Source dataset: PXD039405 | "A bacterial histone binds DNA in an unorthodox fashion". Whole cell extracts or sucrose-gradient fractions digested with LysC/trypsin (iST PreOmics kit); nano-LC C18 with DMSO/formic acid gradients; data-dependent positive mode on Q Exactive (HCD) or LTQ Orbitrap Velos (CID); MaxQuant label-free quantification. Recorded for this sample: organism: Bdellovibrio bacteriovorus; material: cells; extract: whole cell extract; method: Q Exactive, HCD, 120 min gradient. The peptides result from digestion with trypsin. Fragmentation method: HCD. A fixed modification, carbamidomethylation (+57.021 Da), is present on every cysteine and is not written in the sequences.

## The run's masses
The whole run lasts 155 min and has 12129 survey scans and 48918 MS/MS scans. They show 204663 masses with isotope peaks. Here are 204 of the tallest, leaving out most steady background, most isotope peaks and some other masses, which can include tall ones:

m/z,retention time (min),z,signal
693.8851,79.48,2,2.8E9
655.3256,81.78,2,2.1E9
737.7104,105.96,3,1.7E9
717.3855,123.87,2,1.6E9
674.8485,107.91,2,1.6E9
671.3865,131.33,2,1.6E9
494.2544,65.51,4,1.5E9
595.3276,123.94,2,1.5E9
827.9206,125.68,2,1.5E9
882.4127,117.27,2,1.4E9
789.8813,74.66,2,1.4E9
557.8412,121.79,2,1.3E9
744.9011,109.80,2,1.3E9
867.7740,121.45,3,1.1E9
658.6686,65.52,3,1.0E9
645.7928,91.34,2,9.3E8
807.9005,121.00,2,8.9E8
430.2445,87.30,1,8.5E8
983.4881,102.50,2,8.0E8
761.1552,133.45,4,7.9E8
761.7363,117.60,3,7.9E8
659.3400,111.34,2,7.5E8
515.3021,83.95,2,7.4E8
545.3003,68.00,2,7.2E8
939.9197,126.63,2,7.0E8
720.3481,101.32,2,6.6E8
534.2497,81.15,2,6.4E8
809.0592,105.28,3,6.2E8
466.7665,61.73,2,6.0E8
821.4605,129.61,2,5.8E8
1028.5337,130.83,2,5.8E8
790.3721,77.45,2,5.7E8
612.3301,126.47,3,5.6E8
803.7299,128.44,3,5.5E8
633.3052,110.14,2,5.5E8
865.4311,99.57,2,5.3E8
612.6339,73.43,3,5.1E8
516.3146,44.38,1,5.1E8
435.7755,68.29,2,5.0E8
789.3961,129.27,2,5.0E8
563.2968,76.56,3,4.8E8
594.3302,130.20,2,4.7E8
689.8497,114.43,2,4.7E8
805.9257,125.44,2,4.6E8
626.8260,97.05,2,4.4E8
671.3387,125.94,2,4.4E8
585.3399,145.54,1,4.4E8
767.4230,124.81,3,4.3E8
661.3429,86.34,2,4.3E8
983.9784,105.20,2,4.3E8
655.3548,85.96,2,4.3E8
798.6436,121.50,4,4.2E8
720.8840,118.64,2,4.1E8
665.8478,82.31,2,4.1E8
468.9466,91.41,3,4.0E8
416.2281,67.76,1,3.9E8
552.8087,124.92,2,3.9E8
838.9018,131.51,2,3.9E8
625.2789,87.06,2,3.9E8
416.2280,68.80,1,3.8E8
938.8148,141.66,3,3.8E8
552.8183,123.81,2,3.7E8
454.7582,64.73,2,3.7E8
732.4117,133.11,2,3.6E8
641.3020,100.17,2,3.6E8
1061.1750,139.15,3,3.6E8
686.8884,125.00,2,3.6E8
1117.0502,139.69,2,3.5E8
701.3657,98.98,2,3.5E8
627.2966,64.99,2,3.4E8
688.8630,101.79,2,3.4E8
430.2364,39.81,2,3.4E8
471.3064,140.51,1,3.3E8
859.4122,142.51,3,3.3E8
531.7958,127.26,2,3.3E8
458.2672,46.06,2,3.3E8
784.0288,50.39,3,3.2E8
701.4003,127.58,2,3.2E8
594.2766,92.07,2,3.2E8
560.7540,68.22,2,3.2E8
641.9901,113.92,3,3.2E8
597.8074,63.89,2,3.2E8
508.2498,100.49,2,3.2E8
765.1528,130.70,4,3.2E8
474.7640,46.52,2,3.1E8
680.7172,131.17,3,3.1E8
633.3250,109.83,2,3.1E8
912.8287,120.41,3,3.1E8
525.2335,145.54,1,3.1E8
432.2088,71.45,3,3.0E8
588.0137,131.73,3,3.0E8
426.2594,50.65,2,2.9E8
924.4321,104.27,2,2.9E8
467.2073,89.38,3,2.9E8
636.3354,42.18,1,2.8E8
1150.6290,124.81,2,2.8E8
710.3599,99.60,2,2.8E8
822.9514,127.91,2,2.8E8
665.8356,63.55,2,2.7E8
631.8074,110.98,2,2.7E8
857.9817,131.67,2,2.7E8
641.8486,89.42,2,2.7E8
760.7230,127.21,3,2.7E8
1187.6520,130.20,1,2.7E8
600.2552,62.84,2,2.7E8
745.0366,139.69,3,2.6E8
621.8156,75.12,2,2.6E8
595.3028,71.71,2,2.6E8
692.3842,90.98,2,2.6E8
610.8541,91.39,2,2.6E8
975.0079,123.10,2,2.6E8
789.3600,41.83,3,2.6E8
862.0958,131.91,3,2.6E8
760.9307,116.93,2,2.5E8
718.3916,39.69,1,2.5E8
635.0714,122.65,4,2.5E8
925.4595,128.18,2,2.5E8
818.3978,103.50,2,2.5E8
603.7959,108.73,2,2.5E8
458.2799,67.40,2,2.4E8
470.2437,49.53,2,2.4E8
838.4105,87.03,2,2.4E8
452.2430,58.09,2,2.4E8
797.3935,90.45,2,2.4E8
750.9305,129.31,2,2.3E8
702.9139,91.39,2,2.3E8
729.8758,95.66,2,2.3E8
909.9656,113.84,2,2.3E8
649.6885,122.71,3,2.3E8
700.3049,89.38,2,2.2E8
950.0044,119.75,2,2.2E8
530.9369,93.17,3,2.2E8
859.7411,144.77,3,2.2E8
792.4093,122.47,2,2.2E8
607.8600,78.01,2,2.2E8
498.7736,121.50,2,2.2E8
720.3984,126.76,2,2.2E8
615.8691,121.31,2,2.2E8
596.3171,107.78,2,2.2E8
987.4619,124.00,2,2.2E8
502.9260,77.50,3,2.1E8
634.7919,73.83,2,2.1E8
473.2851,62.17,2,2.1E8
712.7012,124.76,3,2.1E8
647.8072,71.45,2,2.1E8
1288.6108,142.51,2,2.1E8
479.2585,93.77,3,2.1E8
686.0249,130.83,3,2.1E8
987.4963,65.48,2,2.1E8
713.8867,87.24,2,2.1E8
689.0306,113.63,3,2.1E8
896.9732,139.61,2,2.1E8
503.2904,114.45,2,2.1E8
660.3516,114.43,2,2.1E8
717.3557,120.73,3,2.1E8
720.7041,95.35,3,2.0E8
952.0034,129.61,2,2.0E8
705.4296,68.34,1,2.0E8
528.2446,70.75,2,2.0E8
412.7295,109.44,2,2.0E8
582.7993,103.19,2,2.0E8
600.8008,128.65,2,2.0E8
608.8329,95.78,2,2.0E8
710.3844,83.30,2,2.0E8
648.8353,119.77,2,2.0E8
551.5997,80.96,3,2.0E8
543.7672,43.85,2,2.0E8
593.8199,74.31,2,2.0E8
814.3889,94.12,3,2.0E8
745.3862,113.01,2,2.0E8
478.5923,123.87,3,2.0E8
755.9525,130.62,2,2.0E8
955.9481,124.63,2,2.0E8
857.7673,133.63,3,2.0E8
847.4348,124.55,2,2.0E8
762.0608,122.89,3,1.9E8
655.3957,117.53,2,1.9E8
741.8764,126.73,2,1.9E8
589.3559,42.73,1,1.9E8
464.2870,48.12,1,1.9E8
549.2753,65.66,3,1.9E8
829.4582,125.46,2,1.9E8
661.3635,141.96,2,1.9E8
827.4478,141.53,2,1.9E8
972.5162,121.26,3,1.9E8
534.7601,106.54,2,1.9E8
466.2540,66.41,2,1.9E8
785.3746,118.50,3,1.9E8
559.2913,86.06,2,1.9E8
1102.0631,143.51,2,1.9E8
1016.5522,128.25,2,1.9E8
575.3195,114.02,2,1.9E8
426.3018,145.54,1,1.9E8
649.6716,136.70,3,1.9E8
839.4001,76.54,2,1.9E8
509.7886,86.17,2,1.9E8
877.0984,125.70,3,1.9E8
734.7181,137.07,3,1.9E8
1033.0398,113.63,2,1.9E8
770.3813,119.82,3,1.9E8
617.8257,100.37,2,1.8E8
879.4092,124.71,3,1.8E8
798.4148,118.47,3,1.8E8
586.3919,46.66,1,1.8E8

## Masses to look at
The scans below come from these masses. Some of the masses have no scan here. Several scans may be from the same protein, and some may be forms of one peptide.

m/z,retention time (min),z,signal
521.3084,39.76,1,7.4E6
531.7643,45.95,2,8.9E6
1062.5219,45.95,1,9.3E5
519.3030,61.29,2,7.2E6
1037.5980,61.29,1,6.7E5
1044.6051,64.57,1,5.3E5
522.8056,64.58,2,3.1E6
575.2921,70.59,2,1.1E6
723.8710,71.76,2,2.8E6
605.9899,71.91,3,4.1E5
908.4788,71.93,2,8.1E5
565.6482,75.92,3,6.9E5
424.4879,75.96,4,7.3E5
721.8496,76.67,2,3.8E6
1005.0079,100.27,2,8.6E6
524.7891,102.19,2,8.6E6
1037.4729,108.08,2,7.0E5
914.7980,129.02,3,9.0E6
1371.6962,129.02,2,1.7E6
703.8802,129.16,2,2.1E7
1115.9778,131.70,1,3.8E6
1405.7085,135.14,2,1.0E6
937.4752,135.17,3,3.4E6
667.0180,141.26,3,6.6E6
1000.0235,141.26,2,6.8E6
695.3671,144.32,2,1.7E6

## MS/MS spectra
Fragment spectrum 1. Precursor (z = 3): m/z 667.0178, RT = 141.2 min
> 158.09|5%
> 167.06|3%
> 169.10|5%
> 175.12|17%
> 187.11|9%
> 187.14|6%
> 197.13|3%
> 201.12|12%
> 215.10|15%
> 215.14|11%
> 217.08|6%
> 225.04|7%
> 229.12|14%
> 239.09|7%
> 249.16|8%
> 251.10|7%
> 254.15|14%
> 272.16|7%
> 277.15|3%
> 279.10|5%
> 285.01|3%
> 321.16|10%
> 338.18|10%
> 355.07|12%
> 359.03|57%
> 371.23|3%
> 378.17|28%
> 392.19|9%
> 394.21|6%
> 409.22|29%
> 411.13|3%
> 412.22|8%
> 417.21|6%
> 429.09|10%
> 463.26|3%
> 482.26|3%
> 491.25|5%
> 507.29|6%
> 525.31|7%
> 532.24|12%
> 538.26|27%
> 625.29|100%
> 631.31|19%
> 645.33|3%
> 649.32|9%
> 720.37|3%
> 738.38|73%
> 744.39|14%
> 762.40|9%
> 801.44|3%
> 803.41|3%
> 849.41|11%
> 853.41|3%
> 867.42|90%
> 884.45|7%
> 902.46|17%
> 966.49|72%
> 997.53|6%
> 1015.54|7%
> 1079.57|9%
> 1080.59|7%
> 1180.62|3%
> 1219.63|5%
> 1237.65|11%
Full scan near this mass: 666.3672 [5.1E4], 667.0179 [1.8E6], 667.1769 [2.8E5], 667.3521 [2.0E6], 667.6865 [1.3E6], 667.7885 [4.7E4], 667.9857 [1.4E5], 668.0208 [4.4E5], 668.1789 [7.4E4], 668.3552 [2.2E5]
Sequences that fit:
1. VDYLGTIGTIVEISEAYR: 0.99
Peaks accounted for: y1-NH3 158.09, y1 175.12, a2 187.11, internal TI-CO 187.14, internal TI-H2O 197.13, internal IS 201.12, b2 215.10, internal TI 215.14, internal SE 217.08, internal VE 229.12, internal YL-CO 249.16, internal DY-CO 251.10, internal LGT-H2O 254.15, internal LGT 272.16, internal YL 277.15, internal DY 279.10, y2-NH3 321.16, y2 338.18, internal GTIV 371.23, b3 378.17, y3-NH3 392.19, y3 409.22, a4 463.26, b4 491.25, y4 538.26, y5 625.29, b6-H2O 631.31, b6 649.32, y6-H2O 720.37, y6 738.38, b7-H2O 744.39, b7 762.40, y7-H2O 849.41, y7 867.42, y16-NH3^2 884.45, b9-H2O 902.46, y8 966.49, b10-H2O 1015.54, y9 1079.57, y10 1180.62, y11-H2O 1219.63, y11 1237.65

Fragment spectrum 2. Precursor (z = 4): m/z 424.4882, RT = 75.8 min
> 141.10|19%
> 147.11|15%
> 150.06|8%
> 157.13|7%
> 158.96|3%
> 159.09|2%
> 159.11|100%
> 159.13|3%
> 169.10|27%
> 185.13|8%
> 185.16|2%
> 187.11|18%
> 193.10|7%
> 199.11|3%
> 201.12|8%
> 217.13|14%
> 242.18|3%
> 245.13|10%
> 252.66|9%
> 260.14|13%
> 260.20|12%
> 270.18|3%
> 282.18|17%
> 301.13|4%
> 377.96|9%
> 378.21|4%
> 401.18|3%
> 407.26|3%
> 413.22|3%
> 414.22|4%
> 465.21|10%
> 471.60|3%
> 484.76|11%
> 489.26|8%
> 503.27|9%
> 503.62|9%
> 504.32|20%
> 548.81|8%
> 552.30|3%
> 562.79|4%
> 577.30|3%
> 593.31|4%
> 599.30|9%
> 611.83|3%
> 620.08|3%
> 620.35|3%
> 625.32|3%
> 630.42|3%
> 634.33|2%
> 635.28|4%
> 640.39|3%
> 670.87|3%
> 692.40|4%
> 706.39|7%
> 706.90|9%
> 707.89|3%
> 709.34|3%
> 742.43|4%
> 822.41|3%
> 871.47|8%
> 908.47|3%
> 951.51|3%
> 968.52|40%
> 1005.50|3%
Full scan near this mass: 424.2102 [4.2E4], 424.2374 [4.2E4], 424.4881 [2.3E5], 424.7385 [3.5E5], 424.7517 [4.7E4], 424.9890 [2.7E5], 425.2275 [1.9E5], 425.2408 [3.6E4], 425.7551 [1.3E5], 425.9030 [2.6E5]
Sequences that fit:
1. SVPALMKPETHPFIK: 0.99
Peaks accounted for: y1 147.11, internal AL-CO 157.13, a2 159.11, b2-H2O 169.10, internal AL 185.13, b2 187.11, internal PF-CO 217.13, y2-H2O 242.18, internal PF 245.13, y4^2 252.66, internal MK 260.14, y2 260.20, internal PAL 282.18, y13^4 377.96, y13^4+i 378.21, y3 407.26, internal PALM 413.22, internal PETH 465.21, y8^2 484.76, y13^3 503.62, y4 504.32, y9^2 548.81, y11^2 670.87, y12^2 706.39, y12^2+i 706.90, y6 742.43, y7 871.47, y8 968.52

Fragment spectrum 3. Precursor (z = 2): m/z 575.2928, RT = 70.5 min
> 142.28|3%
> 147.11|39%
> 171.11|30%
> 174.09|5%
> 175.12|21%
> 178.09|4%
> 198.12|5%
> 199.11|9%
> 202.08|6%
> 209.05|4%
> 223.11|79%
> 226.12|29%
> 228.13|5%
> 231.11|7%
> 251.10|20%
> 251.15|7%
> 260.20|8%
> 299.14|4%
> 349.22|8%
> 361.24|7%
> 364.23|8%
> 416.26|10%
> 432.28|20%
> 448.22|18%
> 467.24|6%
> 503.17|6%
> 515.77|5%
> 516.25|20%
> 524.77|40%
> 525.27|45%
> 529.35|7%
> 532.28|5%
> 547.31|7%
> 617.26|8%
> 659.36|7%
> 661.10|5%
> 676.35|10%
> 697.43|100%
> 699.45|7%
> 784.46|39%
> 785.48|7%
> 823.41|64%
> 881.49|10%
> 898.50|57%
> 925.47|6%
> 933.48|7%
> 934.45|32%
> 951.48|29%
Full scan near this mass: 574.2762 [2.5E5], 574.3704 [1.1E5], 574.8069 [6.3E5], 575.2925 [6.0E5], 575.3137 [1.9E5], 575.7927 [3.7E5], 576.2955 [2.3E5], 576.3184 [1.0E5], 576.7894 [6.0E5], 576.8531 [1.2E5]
Sequences that fit:
1. TPQFEDATIK: 0.99
Peaks accounted for: y1 147.11, a2 171.11, b2 199.11, y2 260.20, y3 361.24, y4 432.28, y8-H2O^2 467.24, y9-H2O^2 515.77, y9-NH3^2 516.25, y9^2 524.77, y9^2+i 525.27, y5 547.31, internal PQFED 617.26, y6 676.35, y7 823.41, y8-NH3 934.45, y8 951.48
Probably co-isolated: SYNSPAILQR (2+, m/z 574.81): y1 175.12, b2 251.10, y3 416.26, y4 529.35, y6 697.43, y8 898.50

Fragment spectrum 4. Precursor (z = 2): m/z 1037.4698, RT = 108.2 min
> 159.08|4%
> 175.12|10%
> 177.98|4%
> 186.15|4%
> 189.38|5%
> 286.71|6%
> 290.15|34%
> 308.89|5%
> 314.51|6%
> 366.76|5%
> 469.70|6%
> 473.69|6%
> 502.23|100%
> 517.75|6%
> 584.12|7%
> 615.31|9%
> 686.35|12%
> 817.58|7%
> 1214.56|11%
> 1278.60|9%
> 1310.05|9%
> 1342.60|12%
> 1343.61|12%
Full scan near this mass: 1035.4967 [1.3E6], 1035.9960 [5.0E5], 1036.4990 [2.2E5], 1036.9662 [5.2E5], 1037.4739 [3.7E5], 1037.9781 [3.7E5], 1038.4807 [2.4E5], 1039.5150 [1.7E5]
Sequences that fit:
1. SAGATSQQGASFFM[Oxidation]AIPDDR isolated at M+1: 0.90
Peaks accounted for: b2 159.08, y1 175.12, y2 290.15, y4 502.23, y5 615.31, y6 686.35, y10 1214.56, y12 1342.60, y12+i 1343.61

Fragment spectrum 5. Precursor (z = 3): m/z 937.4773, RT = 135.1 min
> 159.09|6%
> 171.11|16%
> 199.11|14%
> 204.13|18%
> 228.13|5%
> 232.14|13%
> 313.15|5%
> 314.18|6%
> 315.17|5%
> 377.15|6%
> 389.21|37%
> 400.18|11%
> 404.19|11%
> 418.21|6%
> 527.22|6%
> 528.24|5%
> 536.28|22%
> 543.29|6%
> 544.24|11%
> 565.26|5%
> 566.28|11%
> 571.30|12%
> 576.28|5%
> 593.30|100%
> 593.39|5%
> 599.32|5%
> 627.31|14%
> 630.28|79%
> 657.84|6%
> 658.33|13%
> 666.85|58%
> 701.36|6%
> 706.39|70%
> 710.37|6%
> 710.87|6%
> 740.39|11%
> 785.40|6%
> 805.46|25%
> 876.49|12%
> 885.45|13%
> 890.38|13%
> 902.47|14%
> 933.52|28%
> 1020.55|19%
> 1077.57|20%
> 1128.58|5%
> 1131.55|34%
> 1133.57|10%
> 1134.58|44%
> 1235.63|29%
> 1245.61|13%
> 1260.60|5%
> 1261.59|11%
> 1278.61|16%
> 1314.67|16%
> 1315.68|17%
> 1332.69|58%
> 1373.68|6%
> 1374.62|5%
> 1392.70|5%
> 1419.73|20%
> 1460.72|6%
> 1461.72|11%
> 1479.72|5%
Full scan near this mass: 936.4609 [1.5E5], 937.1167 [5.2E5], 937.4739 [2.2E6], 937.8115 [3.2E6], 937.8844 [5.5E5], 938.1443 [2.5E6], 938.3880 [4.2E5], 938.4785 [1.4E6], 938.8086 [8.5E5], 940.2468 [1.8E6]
Sequences that fit:
1. VGFNGLSNINDFLSPTGGSGAVIGFGQGK: 0.99
Peaks accounted for: internal GL 171.11, internal PT 199.11, y2 204.13, internal NI 228.13, internal PTGG 313.15, y3-H2O 314.18, y3-NH3 315.17, internal NDF 377.15, y4 389.21, internal PTGGS 400.18, b4 418.21, y5 536.28, y6-NH3 576.28, y6 593.30, y15-H2O^2 657.84, y15-NH3^2 658.33, y15^2 666.85, y16-H2O^2 701.36, y7 706.39, y16^2 710.37, y16^2+i 710.87, y8 805.46, y9 876.49, b9-NH3 885.45, b9 902.47, y10 933.52, y11 1020.55, y12 1077.57, b11 1131.55, y13 1134.58, y14 1235.63, y26-NH3^2 1245.61, b12-H2O 1260.60, b12-NH3 1261.59, b12 1278.61, y15-H2O 1314.67, y15-H2O+i 1315.68, y15 1332.69, b13-H2O 1373.68, y16 1419.73, b14-H2O 1460.72

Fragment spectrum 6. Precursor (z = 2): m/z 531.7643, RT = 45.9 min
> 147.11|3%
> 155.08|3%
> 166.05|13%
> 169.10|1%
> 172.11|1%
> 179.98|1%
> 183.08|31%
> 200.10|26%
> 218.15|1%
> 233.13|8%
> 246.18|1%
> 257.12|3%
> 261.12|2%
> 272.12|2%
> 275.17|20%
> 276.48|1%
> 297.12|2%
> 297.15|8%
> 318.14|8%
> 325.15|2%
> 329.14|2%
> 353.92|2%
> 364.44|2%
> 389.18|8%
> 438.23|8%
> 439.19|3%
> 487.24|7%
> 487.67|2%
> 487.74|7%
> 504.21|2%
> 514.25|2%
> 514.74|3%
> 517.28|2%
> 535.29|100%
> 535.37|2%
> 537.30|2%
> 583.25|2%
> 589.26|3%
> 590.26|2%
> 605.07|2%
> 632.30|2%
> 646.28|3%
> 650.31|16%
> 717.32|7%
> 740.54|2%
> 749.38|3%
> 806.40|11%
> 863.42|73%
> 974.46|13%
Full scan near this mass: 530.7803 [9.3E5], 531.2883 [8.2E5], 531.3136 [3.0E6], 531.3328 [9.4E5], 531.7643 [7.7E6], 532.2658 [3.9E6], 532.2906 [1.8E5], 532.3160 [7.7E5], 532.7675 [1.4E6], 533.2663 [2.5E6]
Sequences that fit:
1. AQGGVDPYGAK: 0.99
Peaks accounted for: y1 147.11, a2 172.11, b2-NH3 183.08, b2 200.10, y2 218.15, internal PY-CO 233.13, b3 257.12, internal PY 261.12, internal GVD 272.12, y3 275.17, internal PYG 318.14, internal GGVD 329.14, internal PYGA 389.18, y4 438.23, y10-H2O^2 487.24, y10-H2O^2+i 487.74, y5 535.29, y6-H2O 632.30, y6 650.31, y7 749.38, y8 806.40, y9 863.42, y10-NH3 974.46

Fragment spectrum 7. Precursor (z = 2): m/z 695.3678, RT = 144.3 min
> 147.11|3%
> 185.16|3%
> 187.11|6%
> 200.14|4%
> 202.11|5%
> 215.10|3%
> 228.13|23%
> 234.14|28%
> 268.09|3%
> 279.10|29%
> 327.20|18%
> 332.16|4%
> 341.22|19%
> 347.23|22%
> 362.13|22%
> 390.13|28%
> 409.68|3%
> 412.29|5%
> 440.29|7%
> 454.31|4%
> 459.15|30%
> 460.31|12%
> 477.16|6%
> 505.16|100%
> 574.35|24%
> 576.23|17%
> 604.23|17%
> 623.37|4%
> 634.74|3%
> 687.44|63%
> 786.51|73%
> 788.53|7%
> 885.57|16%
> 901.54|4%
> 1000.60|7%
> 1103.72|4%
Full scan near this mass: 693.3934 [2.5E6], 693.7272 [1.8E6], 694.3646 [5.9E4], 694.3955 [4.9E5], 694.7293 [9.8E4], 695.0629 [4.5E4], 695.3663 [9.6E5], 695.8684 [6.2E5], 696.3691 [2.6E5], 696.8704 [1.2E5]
Sequences that fit:
1. [Gln->pyro-Glu]-QDYDVVLNILSK: 0.99
Peaks accounted for: y1 147.11, internal DV-CO 187.11, internal LN-CO 200.14, internal DV 215.10, internal LN 228.13, y2 234.14, internal DY 279.10, internal VLN 327.20, internal LNI 341.22, y3 347.23, a3 362.13, b3 390.13, internal VLNI 440.29, y4 460.31, a4 477.16, b4 505.16, y5 574.35, a5 576.23, b5 604.23, y6 687.44, y7 786.51, y8 885.57, y9 1000.60

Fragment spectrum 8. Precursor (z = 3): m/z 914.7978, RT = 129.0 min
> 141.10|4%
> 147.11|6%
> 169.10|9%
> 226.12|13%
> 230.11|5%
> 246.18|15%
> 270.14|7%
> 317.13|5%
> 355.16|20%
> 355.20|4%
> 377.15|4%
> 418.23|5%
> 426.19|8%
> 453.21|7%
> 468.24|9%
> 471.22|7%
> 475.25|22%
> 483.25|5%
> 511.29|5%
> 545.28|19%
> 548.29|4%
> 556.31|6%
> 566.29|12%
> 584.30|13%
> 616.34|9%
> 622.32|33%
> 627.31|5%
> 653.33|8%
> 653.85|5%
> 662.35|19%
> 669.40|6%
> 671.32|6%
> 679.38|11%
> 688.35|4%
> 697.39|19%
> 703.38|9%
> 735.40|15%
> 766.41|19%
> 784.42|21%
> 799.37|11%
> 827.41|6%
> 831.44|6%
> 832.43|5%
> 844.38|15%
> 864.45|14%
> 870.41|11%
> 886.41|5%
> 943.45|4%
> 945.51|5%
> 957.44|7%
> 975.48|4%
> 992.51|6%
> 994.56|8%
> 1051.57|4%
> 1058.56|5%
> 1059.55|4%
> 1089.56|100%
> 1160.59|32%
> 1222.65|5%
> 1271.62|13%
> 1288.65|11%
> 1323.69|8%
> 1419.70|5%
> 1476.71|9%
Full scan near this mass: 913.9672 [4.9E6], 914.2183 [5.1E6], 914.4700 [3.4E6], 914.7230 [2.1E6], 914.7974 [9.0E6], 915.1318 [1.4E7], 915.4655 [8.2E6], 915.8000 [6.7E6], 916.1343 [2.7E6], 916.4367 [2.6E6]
Sequences that fit:
1. PATGGSLLSPLGSQGMQAPQEIFGGDVK: 0.99
Peaks accounted for: a2 141.10, y1 147.11, b2 169.10, internal PQ 226.12, internal ATG 230.11, y2 246.18, b3 270.14, internal QGM 317.13, internal PQE 355.16, internal SPLG 355.20, internal FGGD 377.15, y4 418.23, internal APQE 426.19, b6-H2O 453.21, internal PQEI 468.24, b6 471.22, y5 475.25, internal PLGSQ 483.25, y10^2 545.28, b7-H2O 566.29, b7 584.30, y6 622.32, b8-H2O 679.38, b8 697.39, y7 735.40, b9-H2O 766.41, b9 784.42, y8 864.45, y9-NH3 975.48, y9 992.51, b11 994.56, b12 1051.57, y10 1089.56, y11 1160.59, y12-NH3 1271.62, y12 1288.65, b15 1323.69, y13 1419.70, y14 1476.71

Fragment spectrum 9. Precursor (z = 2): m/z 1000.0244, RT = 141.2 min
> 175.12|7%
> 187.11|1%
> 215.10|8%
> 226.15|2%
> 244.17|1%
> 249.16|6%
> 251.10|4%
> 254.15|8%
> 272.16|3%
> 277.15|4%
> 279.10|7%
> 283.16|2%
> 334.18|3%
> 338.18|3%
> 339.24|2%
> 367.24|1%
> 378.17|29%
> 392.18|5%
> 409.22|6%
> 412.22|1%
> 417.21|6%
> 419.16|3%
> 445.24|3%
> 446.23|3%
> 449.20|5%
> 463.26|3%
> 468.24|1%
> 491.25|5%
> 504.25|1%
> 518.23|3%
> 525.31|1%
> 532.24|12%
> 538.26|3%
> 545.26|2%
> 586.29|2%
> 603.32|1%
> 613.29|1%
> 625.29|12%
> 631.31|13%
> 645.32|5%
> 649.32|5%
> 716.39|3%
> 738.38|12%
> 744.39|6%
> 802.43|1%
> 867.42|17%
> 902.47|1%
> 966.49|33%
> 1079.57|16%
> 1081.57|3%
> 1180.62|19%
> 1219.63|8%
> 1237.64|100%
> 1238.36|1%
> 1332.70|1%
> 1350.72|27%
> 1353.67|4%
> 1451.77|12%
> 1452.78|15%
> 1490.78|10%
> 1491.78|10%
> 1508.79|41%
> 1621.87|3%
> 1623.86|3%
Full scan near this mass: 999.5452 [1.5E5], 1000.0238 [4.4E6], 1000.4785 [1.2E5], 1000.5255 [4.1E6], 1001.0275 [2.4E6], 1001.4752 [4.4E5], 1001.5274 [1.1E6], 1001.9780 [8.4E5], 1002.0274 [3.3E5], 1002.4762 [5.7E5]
The same neutral mass as scan 1, in a different charge state and at about the same time. Recurring here: scan 1's y4, y5, y6, y7, y8, y9, y10 and y11.
Sequences that fit:
1. VDYLGTIGTIVEISEAYR: 0.99
Peaks accounted for: y1 175.12, a2 187.11, b2 215.10, internal YL-CO 249.16, internal DY-CO 251.10, internal LGT-H2O 254.15, internal LGT 272.16, internal YL 277.15, internal DY 279.10, internal YLG 334.18, y2 338.18, b3 378.17, internal DYL 392.18, y3 409.22, internal DYLG 449.20, a4 463.26, b4 491.25, y4 538.26, y5 625.29, b6-H2O 631.31, b6 649.32, y6 738.38, b7-H2O 744.39, y15-H2O^2 802.43, y7 867.42, b9-H2O 902.47, y8 966.49, y9 1079.57, y10 1180.62, y11-H2O 1219.63, y11 1237.64, y12 1350.72, y13 1451.77, y13+i 1452.78, y14-H2O 1490.78, y14-H2O+i 1491.78, y14 1508.79, y15 1621.87

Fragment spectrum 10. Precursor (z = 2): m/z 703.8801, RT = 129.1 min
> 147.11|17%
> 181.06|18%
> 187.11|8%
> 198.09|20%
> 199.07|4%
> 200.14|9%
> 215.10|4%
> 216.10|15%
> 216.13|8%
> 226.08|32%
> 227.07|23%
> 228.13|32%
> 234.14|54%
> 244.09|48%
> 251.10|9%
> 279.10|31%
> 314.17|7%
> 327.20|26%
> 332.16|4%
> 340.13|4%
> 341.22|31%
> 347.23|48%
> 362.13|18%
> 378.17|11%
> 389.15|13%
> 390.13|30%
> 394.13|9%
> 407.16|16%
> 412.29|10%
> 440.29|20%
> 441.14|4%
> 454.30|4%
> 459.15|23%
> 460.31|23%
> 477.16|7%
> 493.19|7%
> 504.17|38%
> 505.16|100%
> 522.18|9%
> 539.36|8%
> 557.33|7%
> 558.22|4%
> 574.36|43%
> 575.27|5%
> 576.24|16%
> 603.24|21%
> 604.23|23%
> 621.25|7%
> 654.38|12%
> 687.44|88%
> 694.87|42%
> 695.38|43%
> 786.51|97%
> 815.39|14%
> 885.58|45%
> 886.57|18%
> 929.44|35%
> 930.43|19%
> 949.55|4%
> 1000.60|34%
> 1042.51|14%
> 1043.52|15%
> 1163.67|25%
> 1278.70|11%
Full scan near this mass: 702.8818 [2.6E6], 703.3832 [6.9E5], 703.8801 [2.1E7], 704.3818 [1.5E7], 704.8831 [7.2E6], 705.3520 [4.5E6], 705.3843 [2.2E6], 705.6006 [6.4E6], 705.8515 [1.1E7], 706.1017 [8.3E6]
Compared with scan 7, this peptide measures about 17.02 Da heavier. Recurring here: scan 7's y2, y3, y4, y5, y6, y7, y8 and y9. Moved by the same mass: that scan's b3 to 407.16, b4 to 522.18, b5 to 621.25.
Sequences that fit:
1. QDYDVVLNILSK: 0.99
Peaks accounted for: y1 147.11, internal DV-CO 187.11, internal LN-CO 200.14, internal DV 215.10, a2 216.10, y2-H2O 216.13, b2-H2O 226.08, b2-NH3 227.07, internal LN 228.13, y2 234.14, b2 244.09, internal DY-CO 251.10, internal DY 279.10, internal DVV 314.17, internal VLN 327.20, internal LNI 341.22, y3 347.23, internal YDV 378.17, b3-H2O 389.15, b3-NH3 390.13, internal DYD 394.13, b3 407.16, internal VLNI 440.29, internal LNIL 454.30, y4 460.31, internal DYDV 493.19, b4-H2O 504.17, b4-NH3 505.16, b4 522.18, y5-NH3 557.33, y5 574.36, b5-H2O 603.24, b5-NH3 604.23, b5 621.25, y6 687.44, p-H2O^2 694.87, p-H2O^2+i 695.38, y7 786.51, b7-H2O 815.39, y8 885.58, b8-H2O 929.44, b8-NH3 930.43, y9 1000.60, b9-H2O 1042.51, b9-H2O+i 1043.52, y10 1163.67, y11 1278.70

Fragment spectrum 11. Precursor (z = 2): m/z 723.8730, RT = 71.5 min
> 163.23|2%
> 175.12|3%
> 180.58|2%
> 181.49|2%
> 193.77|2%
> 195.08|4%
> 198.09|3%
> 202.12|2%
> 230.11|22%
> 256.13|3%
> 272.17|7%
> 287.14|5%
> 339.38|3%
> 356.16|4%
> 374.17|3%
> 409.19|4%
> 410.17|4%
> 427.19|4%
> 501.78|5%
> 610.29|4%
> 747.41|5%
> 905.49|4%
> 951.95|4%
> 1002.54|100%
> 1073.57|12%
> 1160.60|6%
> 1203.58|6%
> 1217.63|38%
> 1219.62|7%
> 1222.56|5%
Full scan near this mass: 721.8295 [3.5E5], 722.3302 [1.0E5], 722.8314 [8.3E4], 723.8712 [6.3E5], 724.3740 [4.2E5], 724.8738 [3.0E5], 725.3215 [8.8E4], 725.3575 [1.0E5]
Sequences that fit:
1. TQGSAPGTFTAGVPR: 0.99
Peaks accounted for: y1 175.12, a2 202.12, b2 230.11, internal SAP 256.13, y2 272.17, b3 287.14, b4-H2O 356.16, b4 374.17, b5-H2O 427.19, y10^2 501.78, y7 747.41, y9 905.49, y10 1002.54, y11 1073.57, y12 1160.60, y13 1217.63

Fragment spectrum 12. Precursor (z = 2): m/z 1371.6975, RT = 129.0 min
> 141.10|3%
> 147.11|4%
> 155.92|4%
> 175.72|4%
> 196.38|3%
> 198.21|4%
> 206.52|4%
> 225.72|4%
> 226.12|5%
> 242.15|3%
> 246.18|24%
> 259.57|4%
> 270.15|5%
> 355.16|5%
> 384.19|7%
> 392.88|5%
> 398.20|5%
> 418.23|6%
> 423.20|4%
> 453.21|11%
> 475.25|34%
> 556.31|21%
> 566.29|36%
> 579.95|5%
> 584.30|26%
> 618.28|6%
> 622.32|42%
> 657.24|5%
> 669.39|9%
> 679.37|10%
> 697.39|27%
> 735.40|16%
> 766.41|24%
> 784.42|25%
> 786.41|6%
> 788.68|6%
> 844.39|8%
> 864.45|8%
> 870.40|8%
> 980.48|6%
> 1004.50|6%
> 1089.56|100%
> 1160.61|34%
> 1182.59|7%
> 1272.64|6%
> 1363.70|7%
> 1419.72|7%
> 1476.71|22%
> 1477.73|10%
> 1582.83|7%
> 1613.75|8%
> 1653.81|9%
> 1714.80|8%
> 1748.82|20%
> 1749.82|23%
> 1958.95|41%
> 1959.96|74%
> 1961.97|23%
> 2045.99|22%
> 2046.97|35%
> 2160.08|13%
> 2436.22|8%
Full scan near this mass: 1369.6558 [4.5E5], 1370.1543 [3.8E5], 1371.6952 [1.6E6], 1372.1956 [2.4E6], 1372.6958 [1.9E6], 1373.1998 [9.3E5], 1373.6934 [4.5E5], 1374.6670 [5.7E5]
The same neutral mass as scan 8, in a different charge state and at about the same time. The peaks in common include that scan's y5, y6, y7, y8, y10, y11, y13 and y14.
Sequences that fit:
1. PATGGSLLSPLGSQGMQAPQEIFGGDVK: 0.99
Peaks accounted for: a2 141.10, y1 147.11, internal PQ 226.12, a3 242.15, y2 246.18, b3 270.15, internal PQE 355.16, b5 384.19, y4 418.23, b6-H2O 453.21, y5 475.25, a7 556.31, b7-H2O 566.29, b7 584.30, y6 622.32, a8 669.39, b8-H2O 679.37, b8 697.39, y7 735.40, b9-H2O 766.41, b9 784.42, y8 864.45, y10 1089.56, y11 1160.61, y13 1419.72, y14 1476.71, b18 1653.81, y17 1748.82, y17+i 1749.82, y19 1958.95, y19+i 1959.96, y20 2045.99

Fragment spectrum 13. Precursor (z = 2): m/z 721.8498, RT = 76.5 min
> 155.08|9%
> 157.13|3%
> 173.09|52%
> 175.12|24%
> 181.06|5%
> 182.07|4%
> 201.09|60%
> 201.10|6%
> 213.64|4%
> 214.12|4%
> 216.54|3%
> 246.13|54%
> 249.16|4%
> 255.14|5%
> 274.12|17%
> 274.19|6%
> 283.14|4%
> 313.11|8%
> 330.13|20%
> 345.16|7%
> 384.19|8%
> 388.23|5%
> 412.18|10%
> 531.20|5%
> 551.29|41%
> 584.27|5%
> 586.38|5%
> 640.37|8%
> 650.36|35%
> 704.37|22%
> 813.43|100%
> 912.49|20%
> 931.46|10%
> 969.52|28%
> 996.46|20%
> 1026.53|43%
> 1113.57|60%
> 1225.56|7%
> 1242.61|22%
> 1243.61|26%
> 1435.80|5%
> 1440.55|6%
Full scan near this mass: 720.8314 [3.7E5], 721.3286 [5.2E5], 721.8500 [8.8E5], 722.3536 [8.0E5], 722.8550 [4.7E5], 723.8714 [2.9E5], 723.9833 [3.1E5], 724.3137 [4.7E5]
Sequences that fit:
1. AEESGGVYVYNVR: 0.99
Peaks accounted for: a2 173.09, y1 175.12, b2 201.09, internal NV 214.12, y2 274.19, b3 330.13, y3 388.23, b6 531.20, y4 551.29, y5 650.36, y6 813.43, y7 912.49, y8 969.52, y9 1026.53, y10 1113.57, y11 1242.61, y11+i 1243.61

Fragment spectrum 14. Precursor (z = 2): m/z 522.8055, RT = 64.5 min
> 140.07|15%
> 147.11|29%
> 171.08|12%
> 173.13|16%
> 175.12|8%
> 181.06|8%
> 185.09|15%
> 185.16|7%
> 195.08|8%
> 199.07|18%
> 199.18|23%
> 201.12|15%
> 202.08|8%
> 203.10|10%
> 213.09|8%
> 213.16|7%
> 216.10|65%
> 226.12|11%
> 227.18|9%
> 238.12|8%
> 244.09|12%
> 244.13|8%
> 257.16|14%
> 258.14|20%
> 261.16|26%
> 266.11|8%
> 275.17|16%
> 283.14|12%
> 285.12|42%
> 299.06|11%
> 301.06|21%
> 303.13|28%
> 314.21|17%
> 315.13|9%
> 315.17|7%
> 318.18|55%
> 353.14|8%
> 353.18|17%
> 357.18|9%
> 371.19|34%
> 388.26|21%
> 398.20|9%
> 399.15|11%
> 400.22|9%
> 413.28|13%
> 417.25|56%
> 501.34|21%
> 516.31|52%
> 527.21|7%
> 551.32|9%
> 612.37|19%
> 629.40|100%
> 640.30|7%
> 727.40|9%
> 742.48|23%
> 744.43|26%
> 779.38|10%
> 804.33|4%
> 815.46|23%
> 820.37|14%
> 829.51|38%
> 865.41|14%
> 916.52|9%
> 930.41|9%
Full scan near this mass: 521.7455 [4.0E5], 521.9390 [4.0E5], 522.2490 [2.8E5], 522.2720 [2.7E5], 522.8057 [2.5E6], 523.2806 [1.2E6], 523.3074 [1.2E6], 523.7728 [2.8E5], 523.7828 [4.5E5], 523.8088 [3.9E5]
Sequences that fit:
1. TNSIIVVGNK: 0.99
Peaks accounted for: y1 147.11, internal SI-CO 173.13, internal IV-CO 185.16, b2-NH3 199.07, internal II-CO 199.18, internal SI 201.12, internal NS 202.08, internal IV 213.16, b2 216.10, internal II 227.18, y2-NH3 244.13, y2 261.16, b3-H2O 285.12, b3 303.13, internal SII 314.21, internal NSI 315.17, y3 318.18, b4-H2O 398.20, y4-NH3 400.22, internal SIIV 413.28, y4 417.25, y5 516.31, y6-NH3 612.37, y6 629.40, y7 742.48, y8 829.51

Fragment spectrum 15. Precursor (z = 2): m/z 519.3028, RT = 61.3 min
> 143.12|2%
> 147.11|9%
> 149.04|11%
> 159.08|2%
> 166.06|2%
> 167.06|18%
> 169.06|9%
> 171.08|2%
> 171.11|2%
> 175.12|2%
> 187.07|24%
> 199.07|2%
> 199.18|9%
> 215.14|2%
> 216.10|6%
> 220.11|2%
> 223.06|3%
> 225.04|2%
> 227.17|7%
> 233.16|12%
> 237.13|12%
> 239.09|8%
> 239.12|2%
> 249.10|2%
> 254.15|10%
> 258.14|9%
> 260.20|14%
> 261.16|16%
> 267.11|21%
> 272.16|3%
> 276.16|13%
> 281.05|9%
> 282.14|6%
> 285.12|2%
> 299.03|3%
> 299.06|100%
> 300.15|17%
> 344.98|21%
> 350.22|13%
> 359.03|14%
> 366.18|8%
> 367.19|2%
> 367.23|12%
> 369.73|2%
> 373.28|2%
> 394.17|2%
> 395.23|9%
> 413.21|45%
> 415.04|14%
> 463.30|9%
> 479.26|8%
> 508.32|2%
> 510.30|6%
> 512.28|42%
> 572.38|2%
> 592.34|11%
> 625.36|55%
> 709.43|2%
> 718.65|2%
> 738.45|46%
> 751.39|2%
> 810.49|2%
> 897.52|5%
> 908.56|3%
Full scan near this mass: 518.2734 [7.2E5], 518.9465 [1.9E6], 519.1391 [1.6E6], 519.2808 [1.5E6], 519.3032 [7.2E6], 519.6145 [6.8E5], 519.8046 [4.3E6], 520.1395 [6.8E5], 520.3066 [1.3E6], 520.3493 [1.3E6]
Sequences that fit:
1. EGILLVHEK: 0.99
Peaks accounted for: internal GI-CO 143.12, y1 147.11, a2 159.08, b2-H2O 169.06, internal GI 171.11, b2 187.07, internal IL-CO 199.18, internal IL 227.17, internal VH 237.13, internal HE-CO 239.12, internal HE-H2O 249.10, y2-H2O 258.14, internal HE 267.11, a3 272.16, y2 276.16, b3-H2O 282.14, b3 300.15, internal LVH 350.22, internal VHE 366.18, y6^2 369.73, y3 413.21, internal LLVH 463.30, internal LVHE 479.26, b5-H2O 508.32, p-H2O^2 510.30, y4 512.28, y5 625.36, y6 738.45, y8 908.56

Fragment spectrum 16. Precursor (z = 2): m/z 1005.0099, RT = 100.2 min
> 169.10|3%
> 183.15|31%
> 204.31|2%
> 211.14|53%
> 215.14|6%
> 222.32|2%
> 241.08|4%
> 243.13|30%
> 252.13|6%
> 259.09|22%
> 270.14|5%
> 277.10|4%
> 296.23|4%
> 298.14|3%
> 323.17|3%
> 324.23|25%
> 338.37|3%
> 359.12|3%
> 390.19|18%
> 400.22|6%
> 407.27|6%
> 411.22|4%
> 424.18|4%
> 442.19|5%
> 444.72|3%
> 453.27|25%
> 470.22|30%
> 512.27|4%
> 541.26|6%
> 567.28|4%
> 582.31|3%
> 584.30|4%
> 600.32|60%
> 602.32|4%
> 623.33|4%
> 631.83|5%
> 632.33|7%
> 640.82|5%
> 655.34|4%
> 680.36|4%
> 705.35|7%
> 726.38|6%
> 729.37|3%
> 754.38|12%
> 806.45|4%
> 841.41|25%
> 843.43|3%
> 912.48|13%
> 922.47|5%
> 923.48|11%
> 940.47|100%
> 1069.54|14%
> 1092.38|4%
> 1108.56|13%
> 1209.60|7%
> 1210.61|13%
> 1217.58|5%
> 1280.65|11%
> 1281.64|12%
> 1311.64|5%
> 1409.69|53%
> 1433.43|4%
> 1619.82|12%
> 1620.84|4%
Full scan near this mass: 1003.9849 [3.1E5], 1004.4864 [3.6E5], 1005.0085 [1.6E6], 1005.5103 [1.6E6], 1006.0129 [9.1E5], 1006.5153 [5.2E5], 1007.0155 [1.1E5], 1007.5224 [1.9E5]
Sequences that fit:
1. KAEAPSAADVPATAEPIIEE: 0.99
Peaks accounted for: internal AP 169.10, internal PI-CO 183.15, internal PI 211.14, internal IE-CO 215.14, internal IE 243.13, internal PAT-H2O 252.13, y2-H2O 259.09, internal PAT 270.14, y2 277.10, internal EAP 298.14, internal PII 324.23, y3 390.19, b4 400.22, internal AEPI 411.22, internal PSAAD 442.19, internal EPII 453.27, internal PATAE 470.22, internal PSAADV 541.26, b6-NH3 567.28, y5-H2O 582.31, b6 584.30, y5 600.32, b14-H2O^2 631.83, b14-H2O^2+i 632.33, b14^2 640.82, b7 655.34, b15^2 705.35, b8 726.38, y6 729.37, b9 841.41, a10 912.48, b10-H2O 922.47, b10 940.47, y10 1069.54, b12 1108.56, b13 1209.60, b14 1280.65, b15 1409.69, b17 1619.82

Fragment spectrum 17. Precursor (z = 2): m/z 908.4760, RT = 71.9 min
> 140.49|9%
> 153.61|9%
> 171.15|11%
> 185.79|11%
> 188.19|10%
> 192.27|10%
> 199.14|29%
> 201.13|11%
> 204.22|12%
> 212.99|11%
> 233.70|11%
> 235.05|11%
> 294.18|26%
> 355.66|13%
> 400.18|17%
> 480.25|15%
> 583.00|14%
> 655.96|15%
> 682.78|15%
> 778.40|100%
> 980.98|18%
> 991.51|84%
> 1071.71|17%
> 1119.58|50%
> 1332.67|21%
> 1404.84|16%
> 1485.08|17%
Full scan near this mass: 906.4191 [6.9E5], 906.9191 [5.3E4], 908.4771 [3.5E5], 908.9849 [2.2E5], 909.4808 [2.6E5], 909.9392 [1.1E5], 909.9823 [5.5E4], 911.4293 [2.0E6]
Sequences that fit:
1. VVVGENVQNVGTSGTTVR: 0.90
Peaks accounted for: a2 171.15, b2 199.14, internal TV 201.13, internal VGEN 400.18, y8 778.40, y10 991.51, y11 1119.58, y13 1332.67

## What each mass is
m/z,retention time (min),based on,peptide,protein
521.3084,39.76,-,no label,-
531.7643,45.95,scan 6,AQGGVDPYGAK,gspD
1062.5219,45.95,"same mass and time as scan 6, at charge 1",AQGGVDPYGAK,gspD
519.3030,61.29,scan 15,EGILLVHEK,motA
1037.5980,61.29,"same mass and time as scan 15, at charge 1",EGILLVHEK,motA
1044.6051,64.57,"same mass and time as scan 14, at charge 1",TNSIIVVGNK,gspD
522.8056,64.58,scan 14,TNSIIVVGNK,gspD
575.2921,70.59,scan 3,TPQFEDATIK,gspD
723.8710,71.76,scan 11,TQGSAPGTFTAGVPR,gspD
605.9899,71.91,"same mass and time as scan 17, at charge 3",VVVGENVQNVGTSGTTVR,gspD
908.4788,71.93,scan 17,VVVGENVQNVGTSGTTVR,gspD
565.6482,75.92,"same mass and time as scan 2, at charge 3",SVPALMKPETHPFIK,motA
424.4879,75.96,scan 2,SVPALMKPETHPFIK,motA
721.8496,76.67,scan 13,AEESGGVYVYNVR,gspD
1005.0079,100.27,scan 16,KAEAPSAADVPATAEPIIEE,gspD
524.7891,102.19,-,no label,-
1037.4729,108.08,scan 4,SAGATSQQGASFFM[Oxidation]AIPDDR isolated at M+1,gspD
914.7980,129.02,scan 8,PATGGSLLSPLGSQGMQAPQEIFGGDVK,gspD
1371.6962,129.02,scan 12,PATGGSLLSPLGSQGMQAPQEIFGGDVK,gspD
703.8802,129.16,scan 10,QDYDVVLNILSK,gspD
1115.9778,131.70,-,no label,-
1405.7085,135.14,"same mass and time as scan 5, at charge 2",VGFNGLSNINDFLSPTGGSGAVIGFGQGK,gspD
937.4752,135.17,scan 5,VGFNGLSNINDFLSPTGGSGAVIGFGQGK,gspD
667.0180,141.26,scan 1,VDYLGTIGTIVEISEAYR,motA
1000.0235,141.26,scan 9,VDYLGTIGTIVEISEAYR,motA
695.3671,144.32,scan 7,[Gln->pyro-Glu]-QDYDVVLNILSK,gspD

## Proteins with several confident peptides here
- Scans 1, 2, 9 and 15: 3 peptides of Motility protein A (motA, Q6MIX4). These scans cover residues 97-114, 119-133 and 251-259 of its 293 residues.
- Scans 3, 4, 5, 6, 7, 8, 10, 11, 12, 13, 14, 16 and 17: 11 peptides of General secretion pathway protein D (gspD, Q6MMM9). These scans cover residues 292-306, 310-339, 358-370, 392-419, 436-447, 487-515, 570-597, 729-739 and 746-765 of its 765 residues.